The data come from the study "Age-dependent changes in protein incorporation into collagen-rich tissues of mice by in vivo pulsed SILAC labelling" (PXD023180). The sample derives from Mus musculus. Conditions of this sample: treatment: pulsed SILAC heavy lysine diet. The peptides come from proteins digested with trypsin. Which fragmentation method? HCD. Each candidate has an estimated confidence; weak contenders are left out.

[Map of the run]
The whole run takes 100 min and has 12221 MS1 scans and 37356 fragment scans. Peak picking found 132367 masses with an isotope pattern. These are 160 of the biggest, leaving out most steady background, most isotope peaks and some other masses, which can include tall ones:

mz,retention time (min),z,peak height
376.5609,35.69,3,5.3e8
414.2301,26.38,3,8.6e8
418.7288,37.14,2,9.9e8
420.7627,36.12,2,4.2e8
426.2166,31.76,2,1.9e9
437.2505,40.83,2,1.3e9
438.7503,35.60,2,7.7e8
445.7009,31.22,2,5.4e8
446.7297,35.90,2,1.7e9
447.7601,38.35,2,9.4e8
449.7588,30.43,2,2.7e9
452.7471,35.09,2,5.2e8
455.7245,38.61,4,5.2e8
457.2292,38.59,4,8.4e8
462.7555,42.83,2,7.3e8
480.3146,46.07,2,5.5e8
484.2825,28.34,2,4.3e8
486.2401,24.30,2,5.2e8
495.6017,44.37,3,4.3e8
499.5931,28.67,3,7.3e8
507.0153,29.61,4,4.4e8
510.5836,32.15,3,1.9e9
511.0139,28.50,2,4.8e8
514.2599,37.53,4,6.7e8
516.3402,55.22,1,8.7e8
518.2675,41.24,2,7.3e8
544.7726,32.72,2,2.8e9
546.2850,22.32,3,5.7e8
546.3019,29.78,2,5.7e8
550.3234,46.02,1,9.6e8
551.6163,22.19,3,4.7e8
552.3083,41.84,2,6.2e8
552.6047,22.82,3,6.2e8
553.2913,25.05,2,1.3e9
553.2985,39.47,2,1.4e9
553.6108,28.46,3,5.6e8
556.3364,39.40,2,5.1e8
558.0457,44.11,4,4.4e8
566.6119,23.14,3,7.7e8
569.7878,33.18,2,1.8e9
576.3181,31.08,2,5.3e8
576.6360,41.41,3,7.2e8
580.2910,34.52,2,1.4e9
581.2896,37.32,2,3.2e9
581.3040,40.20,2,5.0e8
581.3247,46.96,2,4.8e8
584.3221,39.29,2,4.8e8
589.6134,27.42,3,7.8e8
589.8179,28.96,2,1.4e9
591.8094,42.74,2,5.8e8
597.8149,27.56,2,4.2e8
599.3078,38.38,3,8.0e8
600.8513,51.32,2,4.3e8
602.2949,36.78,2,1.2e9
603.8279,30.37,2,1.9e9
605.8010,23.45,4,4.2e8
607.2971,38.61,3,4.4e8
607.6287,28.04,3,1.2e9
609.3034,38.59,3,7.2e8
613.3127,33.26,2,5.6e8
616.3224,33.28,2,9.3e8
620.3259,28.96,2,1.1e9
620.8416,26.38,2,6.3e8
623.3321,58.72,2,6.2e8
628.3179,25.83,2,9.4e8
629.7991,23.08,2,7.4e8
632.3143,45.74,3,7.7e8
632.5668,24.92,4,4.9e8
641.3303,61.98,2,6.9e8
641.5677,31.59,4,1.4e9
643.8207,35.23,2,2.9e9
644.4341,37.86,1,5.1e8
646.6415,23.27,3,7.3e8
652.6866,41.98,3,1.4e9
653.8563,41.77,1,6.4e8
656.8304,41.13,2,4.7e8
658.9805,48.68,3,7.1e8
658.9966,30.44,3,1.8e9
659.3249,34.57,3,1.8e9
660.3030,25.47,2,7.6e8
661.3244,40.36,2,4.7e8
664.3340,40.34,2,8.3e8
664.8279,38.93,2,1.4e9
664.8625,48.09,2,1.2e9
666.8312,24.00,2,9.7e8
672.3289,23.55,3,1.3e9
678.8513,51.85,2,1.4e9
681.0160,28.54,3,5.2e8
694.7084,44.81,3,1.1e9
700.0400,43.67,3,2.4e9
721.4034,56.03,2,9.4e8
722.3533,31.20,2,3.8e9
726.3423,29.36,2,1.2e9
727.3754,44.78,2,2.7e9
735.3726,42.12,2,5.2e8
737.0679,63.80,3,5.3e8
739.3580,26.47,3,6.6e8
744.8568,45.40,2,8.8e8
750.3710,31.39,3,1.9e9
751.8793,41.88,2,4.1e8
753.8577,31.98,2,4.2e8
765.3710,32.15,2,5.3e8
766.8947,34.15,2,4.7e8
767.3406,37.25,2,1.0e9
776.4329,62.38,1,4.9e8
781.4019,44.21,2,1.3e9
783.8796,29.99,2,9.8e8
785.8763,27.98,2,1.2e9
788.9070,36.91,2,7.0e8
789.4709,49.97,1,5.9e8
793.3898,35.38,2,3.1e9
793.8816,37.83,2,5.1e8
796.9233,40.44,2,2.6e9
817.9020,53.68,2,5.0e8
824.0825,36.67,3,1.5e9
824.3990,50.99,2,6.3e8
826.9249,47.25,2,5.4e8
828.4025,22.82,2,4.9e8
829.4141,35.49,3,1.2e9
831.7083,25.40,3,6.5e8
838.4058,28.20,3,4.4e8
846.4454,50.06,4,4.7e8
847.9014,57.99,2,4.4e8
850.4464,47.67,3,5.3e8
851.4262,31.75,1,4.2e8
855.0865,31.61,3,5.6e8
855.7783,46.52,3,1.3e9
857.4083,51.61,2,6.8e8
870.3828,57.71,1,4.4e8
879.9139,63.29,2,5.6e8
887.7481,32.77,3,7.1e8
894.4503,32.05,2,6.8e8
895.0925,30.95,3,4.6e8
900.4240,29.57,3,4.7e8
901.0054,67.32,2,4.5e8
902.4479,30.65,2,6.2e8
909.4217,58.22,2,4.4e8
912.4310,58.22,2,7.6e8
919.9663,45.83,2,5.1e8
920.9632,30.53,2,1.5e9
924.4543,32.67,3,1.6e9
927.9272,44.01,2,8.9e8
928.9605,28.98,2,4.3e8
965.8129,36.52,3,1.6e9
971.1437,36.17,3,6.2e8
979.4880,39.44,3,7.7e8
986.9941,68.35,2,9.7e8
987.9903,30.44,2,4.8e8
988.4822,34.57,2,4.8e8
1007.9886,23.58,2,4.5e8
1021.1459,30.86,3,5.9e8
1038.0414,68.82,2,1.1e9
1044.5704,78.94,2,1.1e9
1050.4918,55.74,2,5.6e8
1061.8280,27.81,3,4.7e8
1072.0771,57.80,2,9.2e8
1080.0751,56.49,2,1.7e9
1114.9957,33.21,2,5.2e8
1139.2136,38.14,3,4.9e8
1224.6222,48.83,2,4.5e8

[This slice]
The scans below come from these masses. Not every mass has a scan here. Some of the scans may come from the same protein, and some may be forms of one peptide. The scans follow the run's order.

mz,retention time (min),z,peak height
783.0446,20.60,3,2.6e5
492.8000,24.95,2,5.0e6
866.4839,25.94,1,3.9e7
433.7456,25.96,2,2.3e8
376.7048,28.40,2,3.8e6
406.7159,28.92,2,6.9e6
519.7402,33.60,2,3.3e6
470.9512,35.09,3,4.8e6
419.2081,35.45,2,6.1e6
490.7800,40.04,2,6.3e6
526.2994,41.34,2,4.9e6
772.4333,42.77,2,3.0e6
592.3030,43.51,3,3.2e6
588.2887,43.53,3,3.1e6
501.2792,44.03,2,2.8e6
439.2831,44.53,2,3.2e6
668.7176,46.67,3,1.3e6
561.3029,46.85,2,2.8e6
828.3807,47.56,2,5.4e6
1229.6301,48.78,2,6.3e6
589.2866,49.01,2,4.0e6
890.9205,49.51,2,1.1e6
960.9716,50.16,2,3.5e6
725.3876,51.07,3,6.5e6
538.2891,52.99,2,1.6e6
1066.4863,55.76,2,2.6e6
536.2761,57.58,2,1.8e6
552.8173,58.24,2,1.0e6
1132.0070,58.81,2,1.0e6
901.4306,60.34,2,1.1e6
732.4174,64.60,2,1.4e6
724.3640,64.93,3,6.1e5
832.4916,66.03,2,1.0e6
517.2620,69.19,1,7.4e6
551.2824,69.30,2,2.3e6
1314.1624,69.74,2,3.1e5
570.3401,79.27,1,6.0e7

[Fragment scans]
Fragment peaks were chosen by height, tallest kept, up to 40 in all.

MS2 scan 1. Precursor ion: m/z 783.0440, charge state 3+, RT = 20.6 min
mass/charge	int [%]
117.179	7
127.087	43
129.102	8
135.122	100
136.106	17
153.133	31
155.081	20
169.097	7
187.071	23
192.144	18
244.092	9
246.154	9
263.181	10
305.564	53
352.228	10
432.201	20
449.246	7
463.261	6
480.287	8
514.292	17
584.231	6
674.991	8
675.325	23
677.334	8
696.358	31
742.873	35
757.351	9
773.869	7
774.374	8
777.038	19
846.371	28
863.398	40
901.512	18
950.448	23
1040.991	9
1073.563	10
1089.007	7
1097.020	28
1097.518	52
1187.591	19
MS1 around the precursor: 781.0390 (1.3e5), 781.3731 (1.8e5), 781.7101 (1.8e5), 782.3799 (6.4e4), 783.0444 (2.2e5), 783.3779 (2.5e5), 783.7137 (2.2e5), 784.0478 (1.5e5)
Likeliest peptide: ADAGK[Label:13C(6)]DANNPAENGDAK[Label:13C(6)]TDQAQK[Label:13C(6)]
How sure: 90%
Protein: Non-histone chromosomal protein HMG-17 (Hmgn2, P09602)
Peak annotations: y1-H2O 135.122, y1-NH3 136.106, y1 153.133, int. PA 169.097, b2 187.071, int. GK[Label:13C(6)] 192.144, int. EN 244.092, y2-H2O 263.181, y3 352.228, b9 2+ 432.201, b5 449.246, y4-NH3 463.261, y4 480.287, int. PAENGD 584.231, y6 696.358, y14 2+ 742.873, p-H2O 3+ 777.038, b9-NH3 846.371, b9 863.398, y8 901.512, y10 1073.563, b22-H2O 2+ 1089.007

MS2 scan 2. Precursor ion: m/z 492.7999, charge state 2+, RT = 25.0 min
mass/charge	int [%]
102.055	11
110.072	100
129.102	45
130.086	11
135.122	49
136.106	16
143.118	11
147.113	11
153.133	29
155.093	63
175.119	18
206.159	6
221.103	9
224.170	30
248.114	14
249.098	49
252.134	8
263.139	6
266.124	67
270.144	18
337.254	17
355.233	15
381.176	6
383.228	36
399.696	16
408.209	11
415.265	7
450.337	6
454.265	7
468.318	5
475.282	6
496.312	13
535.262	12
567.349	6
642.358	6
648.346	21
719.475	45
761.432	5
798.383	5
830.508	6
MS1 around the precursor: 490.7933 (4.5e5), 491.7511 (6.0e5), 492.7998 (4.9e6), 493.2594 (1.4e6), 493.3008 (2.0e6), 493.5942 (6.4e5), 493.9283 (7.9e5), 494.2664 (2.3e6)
Likeliest peptide: HQPTAIIAK[Label:13C(6)]
How sure: 99%
Protein: Transketolase (Tkt, P40142)
Peak annotations: imm. H 110.072, y1-H2O 135.122, y1-NH3 136.106, y1 153.133, y2-H2O 206.159, y2 224.170, b2-H2O 248.114, b2-NH3 249.098, int. PTA-H2O 252.134, b2 266.124, int. PTA 270.144, y3 337.254, int. PTAI 383.228, y8-H2O 2+ 415.265, y4 450.337, int. PTAII 496.312, b5 535.262, int. PTAIIA 567.349, b6 648.346, y7 719.475, b7 761.432, y8-NH3 830.508

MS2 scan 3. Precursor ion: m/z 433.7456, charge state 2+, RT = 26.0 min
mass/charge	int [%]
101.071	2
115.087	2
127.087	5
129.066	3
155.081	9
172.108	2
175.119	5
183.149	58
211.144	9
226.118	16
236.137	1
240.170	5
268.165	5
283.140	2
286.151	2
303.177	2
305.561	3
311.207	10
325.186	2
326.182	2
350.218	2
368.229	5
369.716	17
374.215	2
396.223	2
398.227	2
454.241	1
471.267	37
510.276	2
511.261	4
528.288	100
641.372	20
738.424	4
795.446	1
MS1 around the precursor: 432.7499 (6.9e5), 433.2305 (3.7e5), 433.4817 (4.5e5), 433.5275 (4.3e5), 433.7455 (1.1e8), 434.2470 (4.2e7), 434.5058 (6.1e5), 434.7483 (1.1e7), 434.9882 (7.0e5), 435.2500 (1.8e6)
Likeliest peptide: PGALGGAPAR
How sure: 99%
Protein: Transcriptional activator Myb (Myb, Q61421)
Peak annotations: int. GA-CO 101.071, a2 127.087, int. GA 129.066, b2 155.081, y1 175.119, b3 226.118, y5 2+ 236.137, int. GGAP 283.140, y3-NH3 326.182, a5 368.229, b5 396.223, y5-NH3 454.241, y5 471.267, y6-NH3 511.261, y6 528.288, y7 641.372

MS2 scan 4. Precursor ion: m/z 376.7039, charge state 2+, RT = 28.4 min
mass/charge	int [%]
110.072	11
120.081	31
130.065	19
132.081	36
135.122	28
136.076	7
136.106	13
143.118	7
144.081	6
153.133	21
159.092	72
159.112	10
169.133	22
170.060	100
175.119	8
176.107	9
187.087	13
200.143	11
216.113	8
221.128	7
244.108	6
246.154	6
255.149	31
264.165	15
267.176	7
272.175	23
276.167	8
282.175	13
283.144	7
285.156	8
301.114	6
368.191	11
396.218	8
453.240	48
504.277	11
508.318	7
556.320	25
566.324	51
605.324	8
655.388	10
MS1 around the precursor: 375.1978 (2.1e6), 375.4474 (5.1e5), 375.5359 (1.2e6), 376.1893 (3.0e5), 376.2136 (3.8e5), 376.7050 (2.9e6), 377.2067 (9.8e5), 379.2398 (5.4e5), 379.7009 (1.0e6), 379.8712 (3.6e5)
Likeliest peptide: WLADGGK[Label:13C(6)]
How sure: 99%
Protein: Membrane metallo-endopeptidase-like 1 (Mmel1, Q9JLI3)
Peak annotations: y1-H2O 135.122, y1-NH3 136.106, y1 153.133, imm. W 159.092, y3 267.176, a2 272.175, int. ADGG 301.114, p-NH3 2+ 368.191, y5 453.240, y6 566.324

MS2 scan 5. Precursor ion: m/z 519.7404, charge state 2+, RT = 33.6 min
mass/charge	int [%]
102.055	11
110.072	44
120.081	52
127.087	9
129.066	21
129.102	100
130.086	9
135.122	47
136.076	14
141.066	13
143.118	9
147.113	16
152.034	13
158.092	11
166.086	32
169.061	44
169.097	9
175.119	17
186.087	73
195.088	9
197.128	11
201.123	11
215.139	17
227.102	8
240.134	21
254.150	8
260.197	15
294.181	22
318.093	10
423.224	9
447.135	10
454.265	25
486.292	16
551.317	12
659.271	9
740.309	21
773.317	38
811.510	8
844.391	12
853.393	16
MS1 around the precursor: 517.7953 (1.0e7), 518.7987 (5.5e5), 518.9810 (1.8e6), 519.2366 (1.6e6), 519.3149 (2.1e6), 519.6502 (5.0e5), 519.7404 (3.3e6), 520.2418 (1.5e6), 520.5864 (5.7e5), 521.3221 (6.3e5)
Likeliest peptide: GQLSDDEKF
How sure: 99%
Protein: Myosin-11 (Myh11, O08638)
Peak annotations: imm. E 102.055, imm. F 120.081, a2 158.092, y1 166.086, b2-NH3 169.061, b2 186.087, y2 294.181, int. SDD 318.093, y3 423.224, int. SDDE 447.135, y6 740.309, y7 853.393

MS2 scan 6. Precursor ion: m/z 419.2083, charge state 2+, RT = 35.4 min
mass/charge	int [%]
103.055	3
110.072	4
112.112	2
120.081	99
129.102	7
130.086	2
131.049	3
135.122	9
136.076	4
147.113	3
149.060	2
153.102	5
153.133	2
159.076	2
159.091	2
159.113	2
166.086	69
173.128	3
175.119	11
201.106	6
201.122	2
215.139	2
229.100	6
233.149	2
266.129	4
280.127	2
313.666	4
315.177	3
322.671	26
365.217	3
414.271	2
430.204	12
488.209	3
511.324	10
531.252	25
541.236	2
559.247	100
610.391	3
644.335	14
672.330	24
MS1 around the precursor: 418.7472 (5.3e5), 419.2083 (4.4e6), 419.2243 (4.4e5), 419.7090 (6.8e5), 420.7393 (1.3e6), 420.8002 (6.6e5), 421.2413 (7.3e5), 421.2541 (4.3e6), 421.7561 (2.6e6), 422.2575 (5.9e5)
Likeliest peptide: ASRDEIF
How sure: 95%
Protein: Myosin-11 (Myh11, O08638) (or a close relative)
Peak annotations: imm. F 120.081, b2 159.076, y1 166.086, b5 2+ 280.127, b3 315.177, b4 430.204, int. SRDE 488.209, a5 531.252, b5-H2O 541.236, b5 559.247, a6 644.335, b6 672.330

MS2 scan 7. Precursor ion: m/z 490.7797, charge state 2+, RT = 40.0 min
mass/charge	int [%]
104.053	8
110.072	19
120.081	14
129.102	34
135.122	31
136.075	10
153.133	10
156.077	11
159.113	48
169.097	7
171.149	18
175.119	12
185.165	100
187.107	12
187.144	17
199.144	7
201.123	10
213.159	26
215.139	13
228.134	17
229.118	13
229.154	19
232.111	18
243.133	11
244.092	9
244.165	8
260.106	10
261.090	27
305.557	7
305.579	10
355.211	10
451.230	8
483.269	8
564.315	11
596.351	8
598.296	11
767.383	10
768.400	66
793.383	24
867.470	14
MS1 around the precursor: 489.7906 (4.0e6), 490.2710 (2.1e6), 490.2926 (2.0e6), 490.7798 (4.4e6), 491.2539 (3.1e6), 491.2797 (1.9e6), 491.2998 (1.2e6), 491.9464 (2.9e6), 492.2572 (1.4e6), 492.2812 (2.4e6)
Likeliest peptide: IVGLDQMAK[Label:13C(6)]
How sure: 99%
Protein: Myosin-11 (Myh11, O08638)
Peak annotations: imm. M 104.053, y1-H2O 135.122, y1 153.133, a2 185.165, b2 213.159, y3 355.211, y4 483.269, y5 598.296, y7 768.400, y8 867.470

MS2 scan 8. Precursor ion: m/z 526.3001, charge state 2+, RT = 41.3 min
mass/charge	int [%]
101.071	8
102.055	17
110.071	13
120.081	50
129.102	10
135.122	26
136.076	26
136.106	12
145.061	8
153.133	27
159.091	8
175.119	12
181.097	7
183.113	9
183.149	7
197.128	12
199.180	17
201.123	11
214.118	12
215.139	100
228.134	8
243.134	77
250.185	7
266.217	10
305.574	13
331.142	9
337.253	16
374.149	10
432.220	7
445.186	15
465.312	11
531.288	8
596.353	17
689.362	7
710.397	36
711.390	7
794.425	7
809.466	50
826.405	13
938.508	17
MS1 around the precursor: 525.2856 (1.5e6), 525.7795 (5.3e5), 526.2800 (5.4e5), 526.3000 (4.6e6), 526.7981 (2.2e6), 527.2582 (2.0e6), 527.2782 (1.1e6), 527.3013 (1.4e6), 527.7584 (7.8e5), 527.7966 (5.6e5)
Likeliest peptide: LEVNMQALK[Label:13C(6)]
How sure: 99%
Protein: Myosin-11 (Myh11, O08638)
Peak annotations: imm. Q 101.071, imm. E 102.055, y1-H2O 135.122, y1-NH3 136.106, y1 153.133, int. VN 214.118, a2 215.139, b2 243.134, y2 266.217, int. MQA 331.142, y3 337.253, int. NMQ 374.149, int. NMQA 445.186, y4 465.312, y5 596.353, y6 710.397, y7 809.466, y8 938.508

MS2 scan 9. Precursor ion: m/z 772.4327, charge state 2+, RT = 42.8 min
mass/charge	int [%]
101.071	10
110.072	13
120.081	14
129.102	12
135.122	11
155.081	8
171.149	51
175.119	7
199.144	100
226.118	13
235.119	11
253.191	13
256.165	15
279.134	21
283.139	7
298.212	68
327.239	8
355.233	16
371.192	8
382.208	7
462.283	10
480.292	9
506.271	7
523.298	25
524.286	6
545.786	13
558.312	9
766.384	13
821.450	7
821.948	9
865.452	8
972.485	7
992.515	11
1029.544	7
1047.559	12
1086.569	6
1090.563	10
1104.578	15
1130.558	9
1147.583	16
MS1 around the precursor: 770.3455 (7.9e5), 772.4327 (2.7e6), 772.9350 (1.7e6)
Likeliest peptide: IALVGLEVWTHGDK[Label:13C(6)]
How sure: 45%
Protein: Disintegrin and metalloproteinase domain-containing protein 19 (Adam19, O35674), if the peptide is right
Peak annotations: imm. H 110.072, y1-H2O 135.122, b3 298.212, y9 2+ 545.786, y9 1090.563, y10-NH3 1130.558, y10 1147.583

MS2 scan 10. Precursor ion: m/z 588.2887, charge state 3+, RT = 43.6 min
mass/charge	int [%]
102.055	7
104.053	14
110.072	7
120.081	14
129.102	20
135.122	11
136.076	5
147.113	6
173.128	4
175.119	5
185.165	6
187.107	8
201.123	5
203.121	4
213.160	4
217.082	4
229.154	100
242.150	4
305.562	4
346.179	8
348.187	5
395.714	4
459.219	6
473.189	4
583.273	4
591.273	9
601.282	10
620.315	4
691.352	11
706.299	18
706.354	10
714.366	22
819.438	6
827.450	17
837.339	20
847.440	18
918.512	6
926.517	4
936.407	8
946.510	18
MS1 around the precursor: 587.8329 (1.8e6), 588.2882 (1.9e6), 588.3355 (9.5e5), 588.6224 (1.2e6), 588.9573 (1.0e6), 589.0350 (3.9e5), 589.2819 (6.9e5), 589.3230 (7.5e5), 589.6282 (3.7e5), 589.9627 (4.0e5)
Likeliest peptide: KLEDDILVMDDQNSK
How sure: 99%
Protein: Myosin-11 (Myh11, O08638)
Peak annotations: imm. E 102.055, imm. M 104.053, y1-H2O 129.102, y1 147.113, y3 348.187, y4-NH3 459.219, int. LEDD 473.189, b5-H2O 583.273, y5 591.273, b5 601.282, y6 706.299, b6 714.366, b7 827.450, y7 837.339, b8 926.517, y8 936.407

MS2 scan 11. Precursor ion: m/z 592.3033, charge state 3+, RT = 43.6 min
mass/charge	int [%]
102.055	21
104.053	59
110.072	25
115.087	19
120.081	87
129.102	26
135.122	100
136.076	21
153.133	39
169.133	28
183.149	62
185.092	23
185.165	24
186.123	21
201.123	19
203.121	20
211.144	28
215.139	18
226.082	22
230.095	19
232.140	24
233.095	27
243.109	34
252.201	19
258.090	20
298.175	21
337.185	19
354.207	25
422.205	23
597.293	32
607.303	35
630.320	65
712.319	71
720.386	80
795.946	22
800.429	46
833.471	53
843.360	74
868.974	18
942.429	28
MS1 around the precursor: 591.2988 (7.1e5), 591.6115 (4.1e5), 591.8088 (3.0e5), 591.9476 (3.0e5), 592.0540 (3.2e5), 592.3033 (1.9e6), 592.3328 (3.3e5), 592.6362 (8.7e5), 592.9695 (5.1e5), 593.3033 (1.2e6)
Likeliest peptide: K[Label:13C(6)]LEDDILVMDDQNSK[Label:13C(6)]
How sure: 99%
Protein: Myosin-11 (Myh11, O08638)
Peak annotations: imm. E 102.055, imm. M 104.053, y1-H2O 135.122, y1 153.133, y3-NH3 337.185, y3 354.207, y5 597.293, b5 607.303, y6 712.319, b6 720.386, b7 833.471, y7 843.360, y8 942.429

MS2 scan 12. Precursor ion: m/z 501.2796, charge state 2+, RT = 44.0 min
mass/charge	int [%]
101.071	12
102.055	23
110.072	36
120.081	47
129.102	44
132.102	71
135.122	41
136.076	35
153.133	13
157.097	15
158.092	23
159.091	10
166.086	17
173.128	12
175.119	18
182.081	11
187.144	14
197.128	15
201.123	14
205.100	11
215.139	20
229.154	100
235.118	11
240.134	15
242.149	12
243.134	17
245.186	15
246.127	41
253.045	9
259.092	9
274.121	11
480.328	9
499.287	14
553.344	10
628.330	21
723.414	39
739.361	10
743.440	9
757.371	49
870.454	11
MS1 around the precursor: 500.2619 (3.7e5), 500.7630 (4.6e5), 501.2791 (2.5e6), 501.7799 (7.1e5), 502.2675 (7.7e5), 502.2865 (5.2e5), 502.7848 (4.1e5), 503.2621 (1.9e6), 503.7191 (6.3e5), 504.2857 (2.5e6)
Likeliest peptide: KQELEEIL
How sure: 98%
Protein: Myosin-11 (Myh11, O08638) (or a close relative)
Peak annotations: imm. Q 101.071, imm. E 102.055, y1 132.102, b2-NH3 240.134, y2 245.186, b4 499.287, b5 628.330, b6-H2O 739.361, b6 757.371, b7 870.454

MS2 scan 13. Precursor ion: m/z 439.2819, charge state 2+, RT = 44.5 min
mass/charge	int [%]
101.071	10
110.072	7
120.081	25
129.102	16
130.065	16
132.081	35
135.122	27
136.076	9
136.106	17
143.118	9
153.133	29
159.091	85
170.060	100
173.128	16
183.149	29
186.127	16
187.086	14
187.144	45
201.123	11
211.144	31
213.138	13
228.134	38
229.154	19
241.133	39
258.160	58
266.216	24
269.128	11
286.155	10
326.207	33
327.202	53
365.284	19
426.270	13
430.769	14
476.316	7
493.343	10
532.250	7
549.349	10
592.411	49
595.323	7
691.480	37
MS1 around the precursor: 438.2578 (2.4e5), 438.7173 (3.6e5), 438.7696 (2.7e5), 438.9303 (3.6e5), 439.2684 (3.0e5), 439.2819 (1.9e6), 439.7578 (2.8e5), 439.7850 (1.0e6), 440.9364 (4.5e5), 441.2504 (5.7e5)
Likeliest peptide: WVVQVLK[Label:13C(6)]
How sure: 99%
Protein: Flavin-containing monooxygenase 1 (Fmo1, P50285)
Peak annotations: imm. Q 101.071, y1-H2O 135.122, y1-NH3 136.106, y1 153.133, imm. W 159.091, a2 258.160, y2 266.216, b2 286.155, int. VVQ 327.202, y3 365.284, int. VVQV 426.270, p-NH3 2+ 430.769, y4-NH3 476.316, y4 493.343, y5 592.411, b5-NH3 595.323, y6 691.480

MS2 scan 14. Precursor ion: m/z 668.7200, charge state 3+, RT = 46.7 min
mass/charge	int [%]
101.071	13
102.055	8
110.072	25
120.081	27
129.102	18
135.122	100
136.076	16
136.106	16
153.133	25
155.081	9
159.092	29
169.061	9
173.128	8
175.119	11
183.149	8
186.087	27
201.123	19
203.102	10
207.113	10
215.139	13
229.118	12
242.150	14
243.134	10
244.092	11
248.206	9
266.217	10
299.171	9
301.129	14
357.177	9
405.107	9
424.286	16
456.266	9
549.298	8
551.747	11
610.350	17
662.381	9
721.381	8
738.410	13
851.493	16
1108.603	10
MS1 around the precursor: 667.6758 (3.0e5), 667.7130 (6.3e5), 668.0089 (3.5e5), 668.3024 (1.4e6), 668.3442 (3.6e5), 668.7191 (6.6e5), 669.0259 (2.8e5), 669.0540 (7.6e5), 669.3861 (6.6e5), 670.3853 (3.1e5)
Likeliest peptide: K[Label:13C(6)]LEGDLK[Label:13C(6)]DLELQADSAIK[Label:13C(6)]
How sure: 99%
Protein: Myosin-11 (Myh11, O08638)
Peak annotations: imm. Q 101.071, imm. E 102.055, y1-H2O 135.122, y1-NH3 136.106, y1 153.133, b2 248.206, y2 266.217, y4 424.286, b8 2+ 456.266, b5 549.298, y6 610.350, b6 662.381, y7-NH3 721.381, y7 738.410, y8 851.493

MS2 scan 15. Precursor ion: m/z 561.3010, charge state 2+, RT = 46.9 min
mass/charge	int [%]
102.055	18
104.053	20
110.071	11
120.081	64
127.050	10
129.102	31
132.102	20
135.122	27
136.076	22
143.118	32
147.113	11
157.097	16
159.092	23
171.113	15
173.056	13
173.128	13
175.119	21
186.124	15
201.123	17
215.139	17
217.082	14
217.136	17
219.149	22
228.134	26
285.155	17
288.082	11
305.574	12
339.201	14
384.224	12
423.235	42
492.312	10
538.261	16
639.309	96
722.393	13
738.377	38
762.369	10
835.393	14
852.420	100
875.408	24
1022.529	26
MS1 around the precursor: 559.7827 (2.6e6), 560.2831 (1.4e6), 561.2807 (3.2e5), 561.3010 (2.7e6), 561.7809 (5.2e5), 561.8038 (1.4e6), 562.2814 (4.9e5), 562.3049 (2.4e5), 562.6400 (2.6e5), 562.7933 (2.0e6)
Likeliest peptide: VGINVTDFTR
How sure: 99%
Protein: Myosin-11 (Myh11, O08638)
Peak annotations: imm. F 120.081, a2 129.102, int. GI-CO 143.118, b2 157.097, int. GI 171.113, int. VT-CO 173.128, y1 175.119, int. VT 201.123, int. TD 217.082, int. IN 228.134, int. GIN 285.155, b4 384.224, y3 423.235, y4 538.261, y5 639.309, y6 738.377, y7-NH3 835.393, y7 852.420, y9 1022.529

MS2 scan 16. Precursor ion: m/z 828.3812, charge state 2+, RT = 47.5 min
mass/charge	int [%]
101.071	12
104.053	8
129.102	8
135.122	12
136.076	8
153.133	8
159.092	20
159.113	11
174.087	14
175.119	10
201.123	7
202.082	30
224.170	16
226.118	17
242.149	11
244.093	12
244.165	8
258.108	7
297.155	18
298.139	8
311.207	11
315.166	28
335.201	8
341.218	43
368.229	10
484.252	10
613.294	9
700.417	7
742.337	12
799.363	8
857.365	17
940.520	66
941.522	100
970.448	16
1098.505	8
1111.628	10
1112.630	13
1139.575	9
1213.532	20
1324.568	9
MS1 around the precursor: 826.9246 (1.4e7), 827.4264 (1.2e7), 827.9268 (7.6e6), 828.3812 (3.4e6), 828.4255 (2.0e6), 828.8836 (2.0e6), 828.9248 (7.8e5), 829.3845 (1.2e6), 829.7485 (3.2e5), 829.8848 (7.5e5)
Likeliest peptide: NSLQDQLDEEMEAK[Label:13C(6)]
How sure: 99%
Protein: Myosin-11 (Myh11, O08638)
Peak annotations: imm. Q 101.071, imm. M 104.053, y1-H2O 135.122, y1 153.133, a2 174.087, b2 202.082, y2 224.170, b3-H2O 297.155, b3-NH3 298.139, b3 315.166, y3-H2O 335.201, y4 484.252, y5 613.294, y6 742.337, y7 857.365, y8 970.448, y9 1098.505, y10 1213.532, y11-NH3 1324.568

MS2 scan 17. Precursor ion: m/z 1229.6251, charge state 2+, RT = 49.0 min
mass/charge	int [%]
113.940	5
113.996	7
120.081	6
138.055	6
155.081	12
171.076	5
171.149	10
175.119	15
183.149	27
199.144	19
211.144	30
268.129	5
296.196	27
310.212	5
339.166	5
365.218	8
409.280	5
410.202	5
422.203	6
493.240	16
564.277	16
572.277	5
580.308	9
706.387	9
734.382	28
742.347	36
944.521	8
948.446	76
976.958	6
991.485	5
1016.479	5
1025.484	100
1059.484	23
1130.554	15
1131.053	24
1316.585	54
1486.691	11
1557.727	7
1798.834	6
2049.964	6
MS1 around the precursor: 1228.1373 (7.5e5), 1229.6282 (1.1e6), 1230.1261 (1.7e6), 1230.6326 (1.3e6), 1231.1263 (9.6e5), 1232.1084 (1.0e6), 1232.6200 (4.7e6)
Likeliest peptide: VVPLPGPP[Oxidation]GAAGLP[Oxidation]GSP[Oxidation]GFP[Oxidation]GPQGDR
How sure: 70%
Protein: Collagen alpha-1(IV) chain (Col4a1, P02463), if the peptide is right
Peak annotations: imm. F 120.081, int. PG 155.081, int. P[Oxidation]G 171.076, a2 171.149, y1 175.119, int. PL-CO 183.149, b2 199.144, int. PL 211.144, int. GPP[Oxidation] 268.129, b3 296.196, int. VPL 310.212, int. PP[Oxidation]GA 339.166, int. PLPG 365.218, b4 409.280, int. PP[Oxidation]GAA 410.202, int. PGPP[Oxidation]G 422.203, int. PGPP[Oxidation]GA 493.240, y5 572.277, y7 742.347, y20 2+ 948.446, y21 2+ 976.958, y22-H2O 2+ 1016.479, y22 2+ 1025.484, y10 1059.484, y24 2+ 1130.554, y24 2+ isotope 1131.053, y13 1316.585, y15 1486.691, y16 1557.727, y19 1798.834, y22 2049.964

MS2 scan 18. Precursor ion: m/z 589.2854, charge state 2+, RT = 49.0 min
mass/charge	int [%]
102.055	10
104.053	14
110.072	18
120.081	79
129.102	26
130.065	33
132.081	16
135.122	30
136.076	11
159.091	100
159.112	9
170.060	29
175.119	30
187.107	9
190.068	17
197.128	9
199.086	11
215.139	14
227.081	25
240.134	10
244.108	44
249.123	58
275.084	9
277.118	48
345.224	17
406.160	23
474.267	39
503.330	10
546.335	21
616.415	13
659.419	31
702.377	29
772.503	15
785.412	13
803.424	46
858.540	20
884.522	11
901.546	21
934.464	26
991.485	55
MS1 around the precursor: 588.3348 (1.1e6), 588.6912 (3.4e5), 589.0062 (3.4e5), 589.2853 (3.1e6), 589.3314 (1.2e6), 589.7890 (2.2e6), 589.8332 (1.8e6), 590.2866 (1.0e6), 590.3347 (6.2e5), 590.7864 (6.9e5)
Likeliest peptide: WGMTLDEGIR
How sure: 99%
Protein: Tubulointerstitial nephritis antigen-like (Tinagl1, Q99JR5)
Peak annotations: imm. E 102.055, imm. M 104.053, imm. W 159.091, y1 175.119, b2 244.108, y3 345.224, y4 474.267, y6 702.377, y7-H2O 785.412, y7 803.424, y8 934.464, y9 991.485

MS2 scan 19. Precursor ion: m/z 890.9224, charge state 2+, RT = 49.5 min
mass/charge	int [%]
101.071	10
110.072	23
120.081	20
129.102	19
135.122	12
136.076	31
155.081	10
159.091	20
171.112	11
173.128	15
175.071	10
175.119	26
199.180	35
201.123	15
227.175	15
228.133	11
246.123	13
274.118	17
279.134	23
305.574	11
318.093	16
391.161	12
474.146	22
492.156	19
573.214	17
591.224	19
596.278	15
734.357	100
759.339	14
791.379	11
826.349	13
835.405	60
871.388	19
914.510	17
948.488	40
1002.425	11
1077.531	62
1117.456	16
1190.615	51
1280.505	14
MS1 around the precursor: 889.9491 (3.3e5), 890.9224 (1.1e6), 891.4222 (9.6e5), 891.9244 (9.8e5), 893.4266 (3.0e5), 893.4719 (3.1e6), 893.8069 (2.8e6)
Likeliest peptide: SSSDDVIELTPSNFNR
How sure: 99%
Protein: Protein disulfide-isomerase A6 (Pdia6, Q3TML0)
Peak annotations: imm. F 120.081, b2 175.071, y1 175.119, int. SDD 318.093, b5-H2O 474.146, b5 492.156, b6-H2O 573.214, b6 591.224, y6 734.357, y7 835.405, y8 948.488, y9 1077.531, y10 1190.615

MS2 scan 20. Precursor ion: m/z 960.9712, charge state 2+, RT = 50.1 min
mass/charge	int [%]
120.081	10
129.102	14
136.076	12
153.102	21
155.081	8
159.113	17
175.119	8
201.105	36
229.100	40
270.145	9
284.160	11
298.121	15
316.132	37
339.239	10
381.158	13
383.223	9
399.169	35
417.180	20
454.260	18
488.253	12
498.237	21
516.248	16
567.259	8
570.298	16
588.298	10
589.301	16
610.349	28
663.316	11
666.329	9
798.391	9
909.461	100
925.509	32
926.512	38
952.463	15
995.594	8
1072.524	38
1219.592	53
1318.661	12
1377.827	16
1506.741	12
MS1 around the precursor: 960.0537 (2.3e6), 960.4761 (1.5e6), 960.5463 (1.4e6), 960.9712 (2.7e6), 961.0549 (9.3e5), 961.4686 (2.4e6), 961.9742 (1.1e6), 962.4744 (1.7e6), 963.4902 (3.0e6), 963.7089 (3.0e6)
Likeliest peptide: SVPMSTVFYPSDGVATEK[Label:13C(6)]
How sure: 95%
Protein: Transketolase (Tkt, P40142)
Peak annotations: imm. F 120.081, imm. Y 136.076, a2 159.113, int. PM-CO 201.105, int. PM 229.100, b3 284.160, int. PMS-H2O 298.121, int. PMS 316.132, y3 383.223, int. PMST 417.180, y4 454.260, int. PMSTV 516.248, y6 610.349, int. PMSTVF 663.316, y9 909.461, p-NH3 2+ 952.463, y10 1072.524, y11 1219.592, y12 1318.661, y14 1506.741

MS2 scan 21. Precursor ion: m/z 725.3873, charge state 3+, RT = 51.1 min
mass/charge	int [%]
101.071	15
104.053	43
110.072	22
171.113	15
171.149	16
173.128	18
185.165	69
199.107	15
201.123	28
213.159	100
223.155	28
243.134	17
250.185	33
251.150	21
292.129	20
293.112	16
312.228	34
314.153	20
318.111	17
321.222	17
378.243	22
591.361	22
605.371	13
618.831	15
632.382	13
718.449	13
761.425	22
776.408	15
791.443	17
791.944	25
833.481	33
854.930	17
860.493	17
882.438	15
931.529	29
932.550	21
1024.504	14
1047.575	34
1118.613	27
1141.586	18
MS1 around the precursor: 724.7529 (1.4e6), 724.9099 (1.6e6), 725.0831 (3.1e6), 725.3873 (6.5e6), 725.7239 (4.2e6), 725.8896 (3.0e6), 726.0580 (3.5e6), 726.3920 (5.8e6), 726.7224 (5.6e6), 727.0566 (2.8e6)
Likeliest peptide: VLVVGMGNSGTDIAVEASHLAK[Label:13C(6)]
How sure: 90%
Protein: Flavin-containing monooxygenase 1 (Fmo1, P50285)
Peak annotations: imm. M 104.053, imm. H 110.072, a2 185.165, b2 213.159, b3 312.228, y6 632.382, y7 761.425, y8 860.493, y18 2+ 882.438, y9 931.529

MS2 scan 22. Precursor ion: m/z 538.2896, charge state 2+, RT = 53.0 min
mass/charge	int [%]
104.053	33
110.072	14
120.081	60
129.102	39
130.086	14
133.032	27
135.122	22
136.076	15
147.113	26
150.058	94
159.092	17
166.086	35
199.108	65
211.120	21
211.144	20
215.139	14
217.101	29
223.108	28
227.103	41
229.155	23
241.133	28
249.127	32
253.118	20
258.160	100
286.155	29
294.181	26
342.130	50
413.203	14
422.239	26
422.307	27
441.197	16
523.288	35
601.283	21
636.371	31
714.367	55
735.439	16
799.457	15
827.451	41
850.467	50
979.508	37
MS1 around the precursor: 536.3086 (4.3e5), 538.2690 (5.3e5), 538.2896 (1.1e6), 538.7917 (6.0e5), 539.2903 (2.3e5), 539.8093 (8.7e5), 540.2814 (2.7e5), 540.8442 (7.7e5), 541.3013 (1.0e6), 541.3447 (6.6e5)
Compared with scan 10, this peptide measures about 687.28 Da lighter. The peaks in common include scan 10's b5, b6 and b7. Moved by the same mass: that scan's y7 to 150.058 (y1 here), y8 to 249.127 (y2 here).
Likeliest peptide: KLEDDILVM
How sure: 99%
Protein: Myosin-11 (Myh11, O08638)
Peak annotations: imm. M 104.053, y1 150.058, y2 249.127, b5 601.283, b6 714.367, a7 799.457, b7 827.451

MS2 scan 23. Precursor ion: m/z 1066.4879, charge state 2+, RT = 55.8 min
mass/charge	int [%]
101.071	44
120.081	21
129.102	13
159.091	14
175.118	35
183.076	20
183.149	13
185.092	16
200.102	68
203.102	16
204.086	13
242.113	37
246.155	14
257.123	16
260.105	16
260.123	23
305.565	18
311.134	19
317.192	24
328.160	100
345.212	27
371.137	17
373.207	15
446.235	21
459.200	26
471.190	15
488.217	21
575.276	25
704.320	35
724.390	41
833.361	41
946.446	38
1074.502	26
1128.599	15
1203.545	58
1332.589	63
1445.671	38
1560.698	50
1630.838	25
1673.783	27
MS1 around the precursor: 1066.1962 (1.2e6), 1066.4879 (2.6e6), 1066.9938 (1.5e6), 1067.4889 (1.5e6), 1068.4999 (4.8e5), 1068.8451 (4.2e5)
Likeliest peptide: AQQMLDLEEQLEEEEAAR
How sure: 90%
Protein: Myosin-11 (Myh11, O08638)
Peak annotations: imm. Q 101.071, y1 175.118, b2-NH3 183.076, b2 200.102, y2 246.155, int. QQ 257.123, int. QM 260.105, b3-NH3 311.134, y3 317.192, b3 328.160, y4 446.235, b4 459.200, int. QMLD 488.217, y5 575.276, y6 704.320, y7 833.361, y8 946.446, y9 1074.502, y10 1203.545, y11 1332.589, y12 1445.671, y13 1560.698, y14 1673.783

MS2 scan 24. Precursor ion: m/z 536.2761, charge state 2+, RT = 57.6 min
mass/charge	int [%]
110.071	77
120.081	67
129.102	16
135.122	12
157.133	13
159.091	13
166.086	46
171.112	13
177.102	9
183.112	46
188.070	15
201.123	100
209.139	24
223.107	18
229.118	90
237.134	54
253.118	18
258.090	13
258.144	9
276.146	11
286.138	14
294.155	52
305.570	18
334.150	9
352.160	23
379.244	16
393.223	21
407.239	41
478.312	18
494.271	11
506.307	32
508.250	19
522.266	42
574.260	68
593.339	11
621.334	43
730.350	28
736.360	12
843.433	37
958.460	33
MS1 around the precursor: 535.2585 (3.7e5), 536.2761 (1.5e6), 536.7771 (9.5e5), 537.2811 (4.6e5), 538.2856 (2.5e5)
Likeliest peptide: IDLGVHVDGF
How sure: 99%
Protein: Proliferation-associated protein 2G4 (Pa2g4, P50580)
Peak annotations: imm. H 110.071, imm. F 120.081, y1 166.086, int. LG 171.112, a2 201.123, int. VH-CO 209.139, y2 223.107, b2 229.118, int. VH 237.134, int. DLG 286.138, int. GVH 294.155, int. HVD 352.160, int. GVHV 393.223, int. LGVH 407.239, y5 574.260, y7 730.350, y8 843.433, y9 958.460

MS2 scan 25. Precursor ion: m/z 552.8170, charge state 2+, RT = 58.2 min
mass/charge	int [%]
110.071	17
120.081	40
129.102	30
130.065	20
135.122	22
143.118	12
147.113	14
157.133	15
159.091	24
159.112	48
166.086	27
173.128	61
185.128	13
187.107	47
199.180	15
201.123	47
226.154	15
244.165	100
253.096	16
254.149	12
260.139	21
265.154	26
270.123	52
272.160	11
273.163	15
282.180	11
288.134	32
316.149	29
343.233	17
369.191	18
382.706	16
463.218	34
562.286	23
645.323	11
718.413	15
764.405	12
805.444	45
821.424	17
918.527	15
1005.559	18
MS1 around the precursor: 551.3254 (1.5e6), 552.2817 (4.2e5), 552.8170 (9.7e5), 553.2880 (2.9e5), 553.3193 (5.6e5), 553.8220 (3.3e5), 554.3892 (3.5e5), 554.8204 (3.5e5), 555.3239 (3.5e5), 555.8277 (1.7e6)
Likeliest peptide: VSISDLFVPK
How sure: 99%
Protein: Rab GDP dissociation inhibitor beta (Gdi2, Q61598)
Peak annotations: imm. F 120.081, y1-H2O 129.102, y1 147.113, a2 159.112, b2 187.107, y2-H2O 226.154, y2 244.165, b3-H2O 282.180, int. ISD 316.149, y3 343.233, int. SDLF 463.218, y6 718.413, y7 805.444, y8 918.527, y9 1005.559

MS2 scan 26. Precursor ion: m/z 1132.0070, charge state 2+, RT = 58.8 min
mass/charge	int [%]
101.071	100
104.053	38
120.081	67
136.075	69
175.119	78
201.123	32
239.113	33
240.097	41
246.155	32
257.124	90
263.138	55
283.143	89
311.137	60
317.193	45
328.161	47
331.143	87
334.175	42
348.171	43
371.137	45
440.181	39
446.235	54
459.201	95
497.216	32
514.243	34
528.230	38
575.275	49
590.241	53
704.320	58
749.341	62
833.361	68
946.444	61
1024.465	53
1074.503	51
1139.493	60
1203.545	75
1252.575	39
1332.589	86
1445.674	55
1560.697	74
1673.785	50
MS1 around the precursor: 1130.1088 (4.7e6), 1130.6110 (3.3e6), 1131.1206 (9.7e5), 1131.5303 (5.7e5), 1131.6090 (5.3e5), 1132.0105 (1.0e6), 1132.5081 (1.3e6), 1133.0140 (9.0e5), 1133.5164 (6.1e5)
Relative to scan 23, the neutral mass is about 131.04 Da heavier. The peaks in common include scan 23's y7, y8, y9, y10, y11, y12, y13 and y14. Shifted by that mass: scan 23's b2 to 331.143 (b3 here), b3 to 459.201 (b4 here), b4 to 590.241 (b5 here).
Likeliest peptide: MAQQMLDLEEQLEEEEAAR
How sure: 90%
Protein: Myosin-11 (Myh11, O08638)
Peak annotations: imm. Q 101.071, imm. M 104.053, y1 175.119, y2 246.155, int. QQ 257.124, y3 317.193, int. AQQ 328.161, b3 331.143, y4 446.235, b4 459.201, y5 575.275, b5 590.241, y6 704.320, y7 833.361, y8 946.444, y9 1074.503, y10 1203.545, y11 1332.589, y12 1445.674, y13 1560.697, y14 1673.785

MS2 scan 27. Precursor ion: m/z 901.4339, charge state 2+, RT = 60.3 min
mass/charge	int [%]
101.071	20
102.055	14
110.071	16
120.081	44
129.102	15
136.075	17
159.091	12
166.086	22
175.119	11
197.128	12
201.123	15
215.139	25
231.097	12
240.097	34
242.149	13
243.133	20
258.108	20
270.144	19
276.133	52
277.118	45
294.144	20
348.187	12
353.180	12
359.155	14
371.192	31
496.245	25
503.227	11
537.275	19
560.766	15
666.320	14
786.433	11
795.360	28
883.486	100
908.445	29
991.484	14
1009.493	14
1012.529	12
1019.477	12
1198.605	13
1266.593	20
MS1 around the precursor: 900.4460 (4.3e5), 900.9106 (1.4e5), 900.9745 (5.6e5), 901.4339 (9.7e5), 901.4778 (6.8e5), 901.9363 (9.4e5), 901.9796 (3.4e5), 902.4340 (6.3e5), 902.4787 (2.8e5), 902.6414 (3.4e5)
Likeliest peptide: HTQAVEELTEQLEQF
How sure: 99%
Protein: Myosin-11 (Myh11, O08638)
Peak annotations: imm. Q 101.071, imm. E 102.055, imm. H 110.071, imm. F 120.081, y1 166.086, y2-H2O 276.133, y2-NH3 277.118, y2 294.144, int. EQL-H2O 353.180, int. TEQ 359.155, int. EQL 371.192, b9-H2O 2+ 496.245, b5 537.275, b10-H2O 2+ 560.766, b6 666.320, b7 795.360, b8 908.445, b9-H2O 991.484, b9 1009.493, b11 1266.593

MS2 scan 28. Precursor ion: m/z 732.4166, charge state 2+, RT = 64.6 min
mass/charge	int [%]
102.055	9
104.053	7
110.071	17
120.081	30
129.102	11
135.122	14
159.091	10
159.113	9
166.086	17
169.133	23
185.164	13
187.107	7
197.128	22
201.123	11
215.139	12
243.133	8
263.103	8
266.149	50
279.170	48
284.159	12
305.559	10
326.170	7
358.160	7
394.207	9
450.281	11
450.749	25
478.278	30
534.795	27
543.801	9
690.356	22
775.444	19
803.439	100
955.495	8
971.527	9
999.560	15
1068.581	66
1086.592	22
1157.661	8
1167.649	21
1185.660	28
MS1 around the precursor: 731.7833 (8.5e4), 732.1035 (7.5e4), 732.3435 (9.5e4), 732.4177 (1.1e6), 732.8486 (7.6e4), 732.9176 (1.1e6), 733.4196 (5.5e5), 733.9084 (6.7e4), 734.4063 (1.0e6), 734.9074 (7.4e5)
Likeliest peptide: IGGLHPDIPVSVIF
How sure: 99%
Protein: 1-acylglycerol-3-phosphate O-acyltransferase ABHD5 (Abhd5, Q9DBL9)
Peak annotations: imm. H 110.071, imm. F 120.081, int. VS-CO 159.113, y1 166.086, int. PV-CO 169.133, int. VS 187.107, int. PV 197.128, int. PVS-H2O 266.149, y2 279.170, int. PVS 284.159, int. PDI 326.170, a5 450.281, b9 2+ 450.749, b5 478.278, b11-H2O 2+ 534.795, b11 2+ 543.801, b7 690.356, a8 775.444, b8 803.439, b10 999.560, b11-H2O 1068.581, b11 1086.592, a12 1157.661, b12-H2O 1167.649, b12 1185.660

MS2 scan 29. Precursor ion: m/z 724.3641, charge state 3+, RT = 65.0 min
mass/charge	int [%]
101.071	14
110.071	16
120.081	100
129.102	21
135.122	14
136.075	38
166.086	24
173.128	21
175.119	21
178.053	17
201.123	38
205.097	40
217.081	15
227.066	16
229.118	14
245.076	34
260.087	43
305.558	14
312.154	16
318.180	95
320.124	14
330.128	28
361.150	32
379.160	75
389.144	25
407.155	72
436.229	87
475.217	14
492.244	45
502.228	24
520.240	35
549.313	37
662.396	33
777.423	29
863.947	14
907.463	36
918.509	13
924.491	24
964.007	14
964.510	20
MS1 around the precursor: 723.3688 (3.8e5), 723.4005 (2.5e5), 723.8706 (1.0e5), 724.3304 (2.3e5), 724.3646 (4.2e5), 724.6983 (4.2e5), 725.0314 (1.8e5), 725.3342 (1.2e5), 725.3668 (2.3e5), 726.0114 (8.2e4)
Likeliest peptide: EDLSTDRPVYAFDLLGFGR
How sure: 99%
Protein: 1-acylglycerol-3-phosphate O-acyltransferase ABHD5 (Abhd5, Q9DBL9)
Peak annotations: imm. F 120.081, imm. Y 136.075, y1 175.119, a2 217.081, b2-H2O 227.066, b2 245.076, int. LGF 318.180, y4 436.229, y5 549.313, y6 662.396, y7 777.423, y15 2+ 863.947, y16 2+ 907.463, y8 924.491, y17 2+ 964.007, y17 2+ isotope 964.510

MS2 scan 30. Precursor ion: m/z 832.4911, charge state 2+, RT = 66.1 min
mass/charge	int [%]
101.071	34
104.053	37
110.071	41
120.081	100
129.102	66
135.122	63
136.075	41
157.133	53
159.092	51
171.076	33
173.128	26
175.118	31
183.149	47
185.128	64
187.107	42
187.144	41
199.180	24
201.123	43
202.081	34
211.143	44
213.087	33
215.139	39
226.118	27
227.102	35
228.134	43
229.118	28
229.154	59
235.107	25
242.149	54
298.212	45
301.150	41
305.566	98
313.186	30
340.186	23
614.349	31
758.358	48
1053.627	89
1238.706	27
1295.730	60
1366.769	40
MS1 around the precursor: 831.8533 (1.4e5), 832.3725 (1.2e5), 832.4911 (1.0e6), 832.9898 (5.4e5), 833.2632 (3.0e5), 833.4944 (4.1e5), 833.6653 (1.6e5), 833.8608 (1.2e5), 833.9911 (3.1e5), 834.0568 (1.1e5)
Likeliest peptide: ALIAGGGAPEIELALRL
How sure: 90%
Protein: T-complex protein 1 subunit delta (Cct4, P80315)
Peak annotations: a2 157.133, b2 185.128, int. GAP 226.118, int. IAG 242.149, b3 298.212, int. PEI 340.186, y9 1053.627, y12 1238.706, y13 1295.730, y14 1366.769

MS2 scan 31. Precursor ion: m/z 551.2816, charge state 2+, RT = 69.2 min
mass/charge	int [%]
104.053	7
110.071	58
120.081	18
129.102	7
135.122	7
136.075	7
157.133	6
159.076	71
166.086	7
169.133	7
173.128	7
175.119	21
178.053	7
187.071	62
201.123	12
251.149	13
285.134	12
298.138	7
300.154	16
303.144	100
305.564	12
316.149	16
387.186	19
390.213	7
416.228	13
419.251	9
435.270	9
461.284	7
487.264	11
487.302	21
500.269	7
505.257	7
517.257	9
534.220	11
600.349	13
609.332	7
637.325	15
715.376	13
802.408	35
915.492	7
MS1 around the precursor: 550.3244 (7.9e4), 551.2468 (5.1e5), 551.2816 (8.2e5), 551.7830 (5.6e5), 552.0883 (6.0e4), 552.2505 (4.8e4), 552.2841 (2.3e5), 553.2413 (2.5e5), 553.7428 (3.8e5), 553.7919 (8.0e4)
Likeliest peptide: DALSDLALHF
How sure: 99%
Protein: T-complex protein 1 subunit delta (Cct4, P80315)
Peak annotations: imm. H 110.071, imm. F 120.081, a2 159.076, y1 166.086, int. LS-CO 173.128, b2 187.071, int. LS 201.123, int. LH 251.149, y2-H2O 285.134, int. LSD-H2O 298.138, b3 300.154, y2 303.144, int. LSD 316.149, b4 387.186, y3 416.228, int. LALH 435.270, y4 487.264, y5 600.349, y6 715.376, y7 802.408, y8 915.492

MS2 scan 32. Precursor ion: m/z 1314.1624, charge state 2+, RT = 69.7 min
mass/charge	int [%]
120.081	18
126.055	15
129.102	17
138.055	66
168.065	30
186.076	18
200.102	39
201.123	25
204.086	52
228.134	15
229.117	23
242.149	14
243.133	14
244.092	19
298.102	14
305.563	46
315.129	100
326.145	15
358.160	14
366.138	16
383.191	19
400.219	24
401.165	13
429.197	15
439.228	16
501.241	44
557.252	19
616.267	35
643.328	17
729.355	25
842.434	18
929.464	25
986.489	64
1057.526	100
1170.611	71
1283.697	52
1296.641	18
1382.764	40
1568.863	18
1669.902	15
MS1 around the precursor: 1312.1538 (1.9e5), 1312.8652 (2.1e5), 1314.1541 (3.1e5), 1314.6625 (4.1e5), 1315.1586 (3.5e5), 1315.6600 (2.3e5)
Likeliest peptide: AQDIEAGDGTTSVVIIAGSLLDSC[Carbamidomethyl]TK[Label:13C(6)]
How sure: 99%
Protein: T-complex protein 1 subunit delta (Cct4, P80315)
Peak annotations: b2 200.102, int. SL 201.123, int. DI 229.117, int. IAG 242.149, int. IE 243.133, int. QD 244.092, b3-NH3 298.102, b3 315.129, int. DIE 358.160, int. DIEA 429.197, y4 501.241, b5 557.252, y5 616.267, y6 729.355, y7 842.434, y8 929.464, y9 986.489, y10 1057.526, y11 1170.611, y12 1283.697, y13 1382.764, y15 1568.863, y16 1669.902

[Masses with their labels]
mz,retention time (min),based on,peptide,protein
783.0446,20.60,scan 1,ADAGK[Label:13C(6)]DANNPAENGDAK[Label:13C(6)]TDQAQK[Label:13C(6)],Hmgn2
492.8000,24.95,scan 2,HQPTAIIAK[Label:13C(6)],Tkt
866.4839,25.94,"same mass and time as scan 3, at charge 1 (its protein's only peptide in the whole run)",PGALGGAPAR,Myb (rests on one peptide)
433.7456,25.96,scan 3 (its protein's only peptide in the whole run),PGALGGAPAR,Myb (rests on one peptide)
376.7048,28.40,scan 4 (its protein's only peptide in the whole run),WLADGGK[Label:13C(6)],Mmel1 (rests on one peptide)
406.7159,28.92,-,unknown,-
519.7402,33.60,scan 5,GQLSDDEKF,Myh11
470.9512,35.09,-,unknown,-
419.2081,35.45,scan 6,ASRDEIF,Myh11 (or a close relative)
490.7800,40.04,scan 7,IVGLDQMAK[Label:13C(6)],Myh11
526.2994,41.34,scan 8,LEVNMQALK[Label:13C(6)],Myh11
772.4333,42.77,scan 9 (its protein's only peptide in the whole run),IALVGLEVWTHGDK[Label:13C(6)] (only a guess),"Adam19, if the peptide is right (rests on one peptide)"
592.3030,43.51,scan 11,K[Label:13C(6)]LEDDILVMDDQNSK[Label:13C(6)],Myh11
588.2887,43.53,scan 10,KLEDDILVMDDQNSK,Myh11
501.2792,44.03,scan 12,KQELEEIL,Myh11 (or a close relative)
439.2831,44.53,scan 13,WVVQVLK[Label:13C(6)],Fmo1
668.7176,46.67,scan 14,K[Label:13C(6)]LEGDLK[Label:13C(6)]DLELQADSAIK[Label:13C(6)],Myh11
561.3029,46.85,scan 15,VGINVTDFTR,Myh11
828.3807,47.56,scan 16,NSLQDQLDEEMEAK[Label:13C(6)],Myh11
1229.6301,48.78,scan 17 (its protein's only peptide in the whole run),VVPLPGPP[Oxidation]GAAGLP[Oxidation]GSP[Oxidation]GFP[Oxidation]GPQGDR (uncertain),"Col4a1, if the peptide is right (rests on one peptide)"
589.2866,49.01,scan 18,WGMTLDEGIR,Tinagl1
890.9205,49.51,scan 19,SSSDDVIELTPSNFNR,Pdia6
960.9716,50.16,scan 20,SVPMSTVFYPSDGVATEK[Label:13C(6)],Tkt
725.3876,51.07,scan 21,VLVVGMGNSGTDIAVEASHLAK[Label:13C(6)],Fmo1
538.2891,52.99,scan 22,KLEDDILVM,Myh11
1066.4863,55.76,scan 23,AQQMLDLEEQLEEEEAAR,Myh11
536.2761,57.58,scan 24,IDLGVHVDGF,Pa2g4
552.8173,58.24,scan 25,VSISDLFVPK,Gdi2
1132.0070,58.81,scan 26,MAQQMLDLEEQLEEEEAAR,Myh11
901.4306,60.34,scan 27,HTQAVEELTEQLEQF,Myh11
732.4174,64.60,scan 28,IGGLHPDIPVSVIF,Abhd5
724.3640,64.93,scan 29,EDLSTDRPVYAFDLLGFGR,Abhd5
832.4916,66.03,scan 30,ALIAGGGAPEIELALRL,Cct4
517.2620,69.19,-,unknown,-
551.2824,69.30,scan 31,DALSDLALHF,Cct4
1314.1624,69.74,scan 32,AQDIEAGDGTTSVVIIAGSLLDSC[Carbamidomethyl]TK[Label:13C(6)],Cct4
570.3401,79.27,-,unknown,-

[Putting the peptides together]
- Scans 2 and 20: 2 peptides of Transketolase (Tkt, P40142). These scans cover residues 233-241 and 439-456 of its 623 residues.
- Scans 5, 6, 7, 8, 10, 11, 12, 14, 15, 16, 22, 23, 26 and 27: 13 peptides of Myosin-11 (Myh11, O08638). These scans cover residues 5-13, 385-394, 625-633, 917-924, 948-966, 982-996, 1201-1215, 1346-1359, 1565-1573, 1621-1638 and 1666-1672 of its 1972 residues. 2 of the peptides could also come from a close relative.
- Scans 13 and 21: 2 peptides of Flavin-containing monooxygenase 1 (Fmo1, P50285). These scans cover residues 187-208 and 388-394 of its 532 residues.
- Scans 28 and 29: 2 peptides of 1-acylglycerol-3-phosphate O-acyltransferase ABHD5 (Abhd5, Q9DBL9). These scans cover residues 98-116 and 283-296 of its 351 residues.
- Scans 30, 31 and 32: 3 peptides of T-complex protein 1 subunit delta (Cct4, P80315). These scans cover residues 97-122, 307-316 and 420-436 of its 539 residues.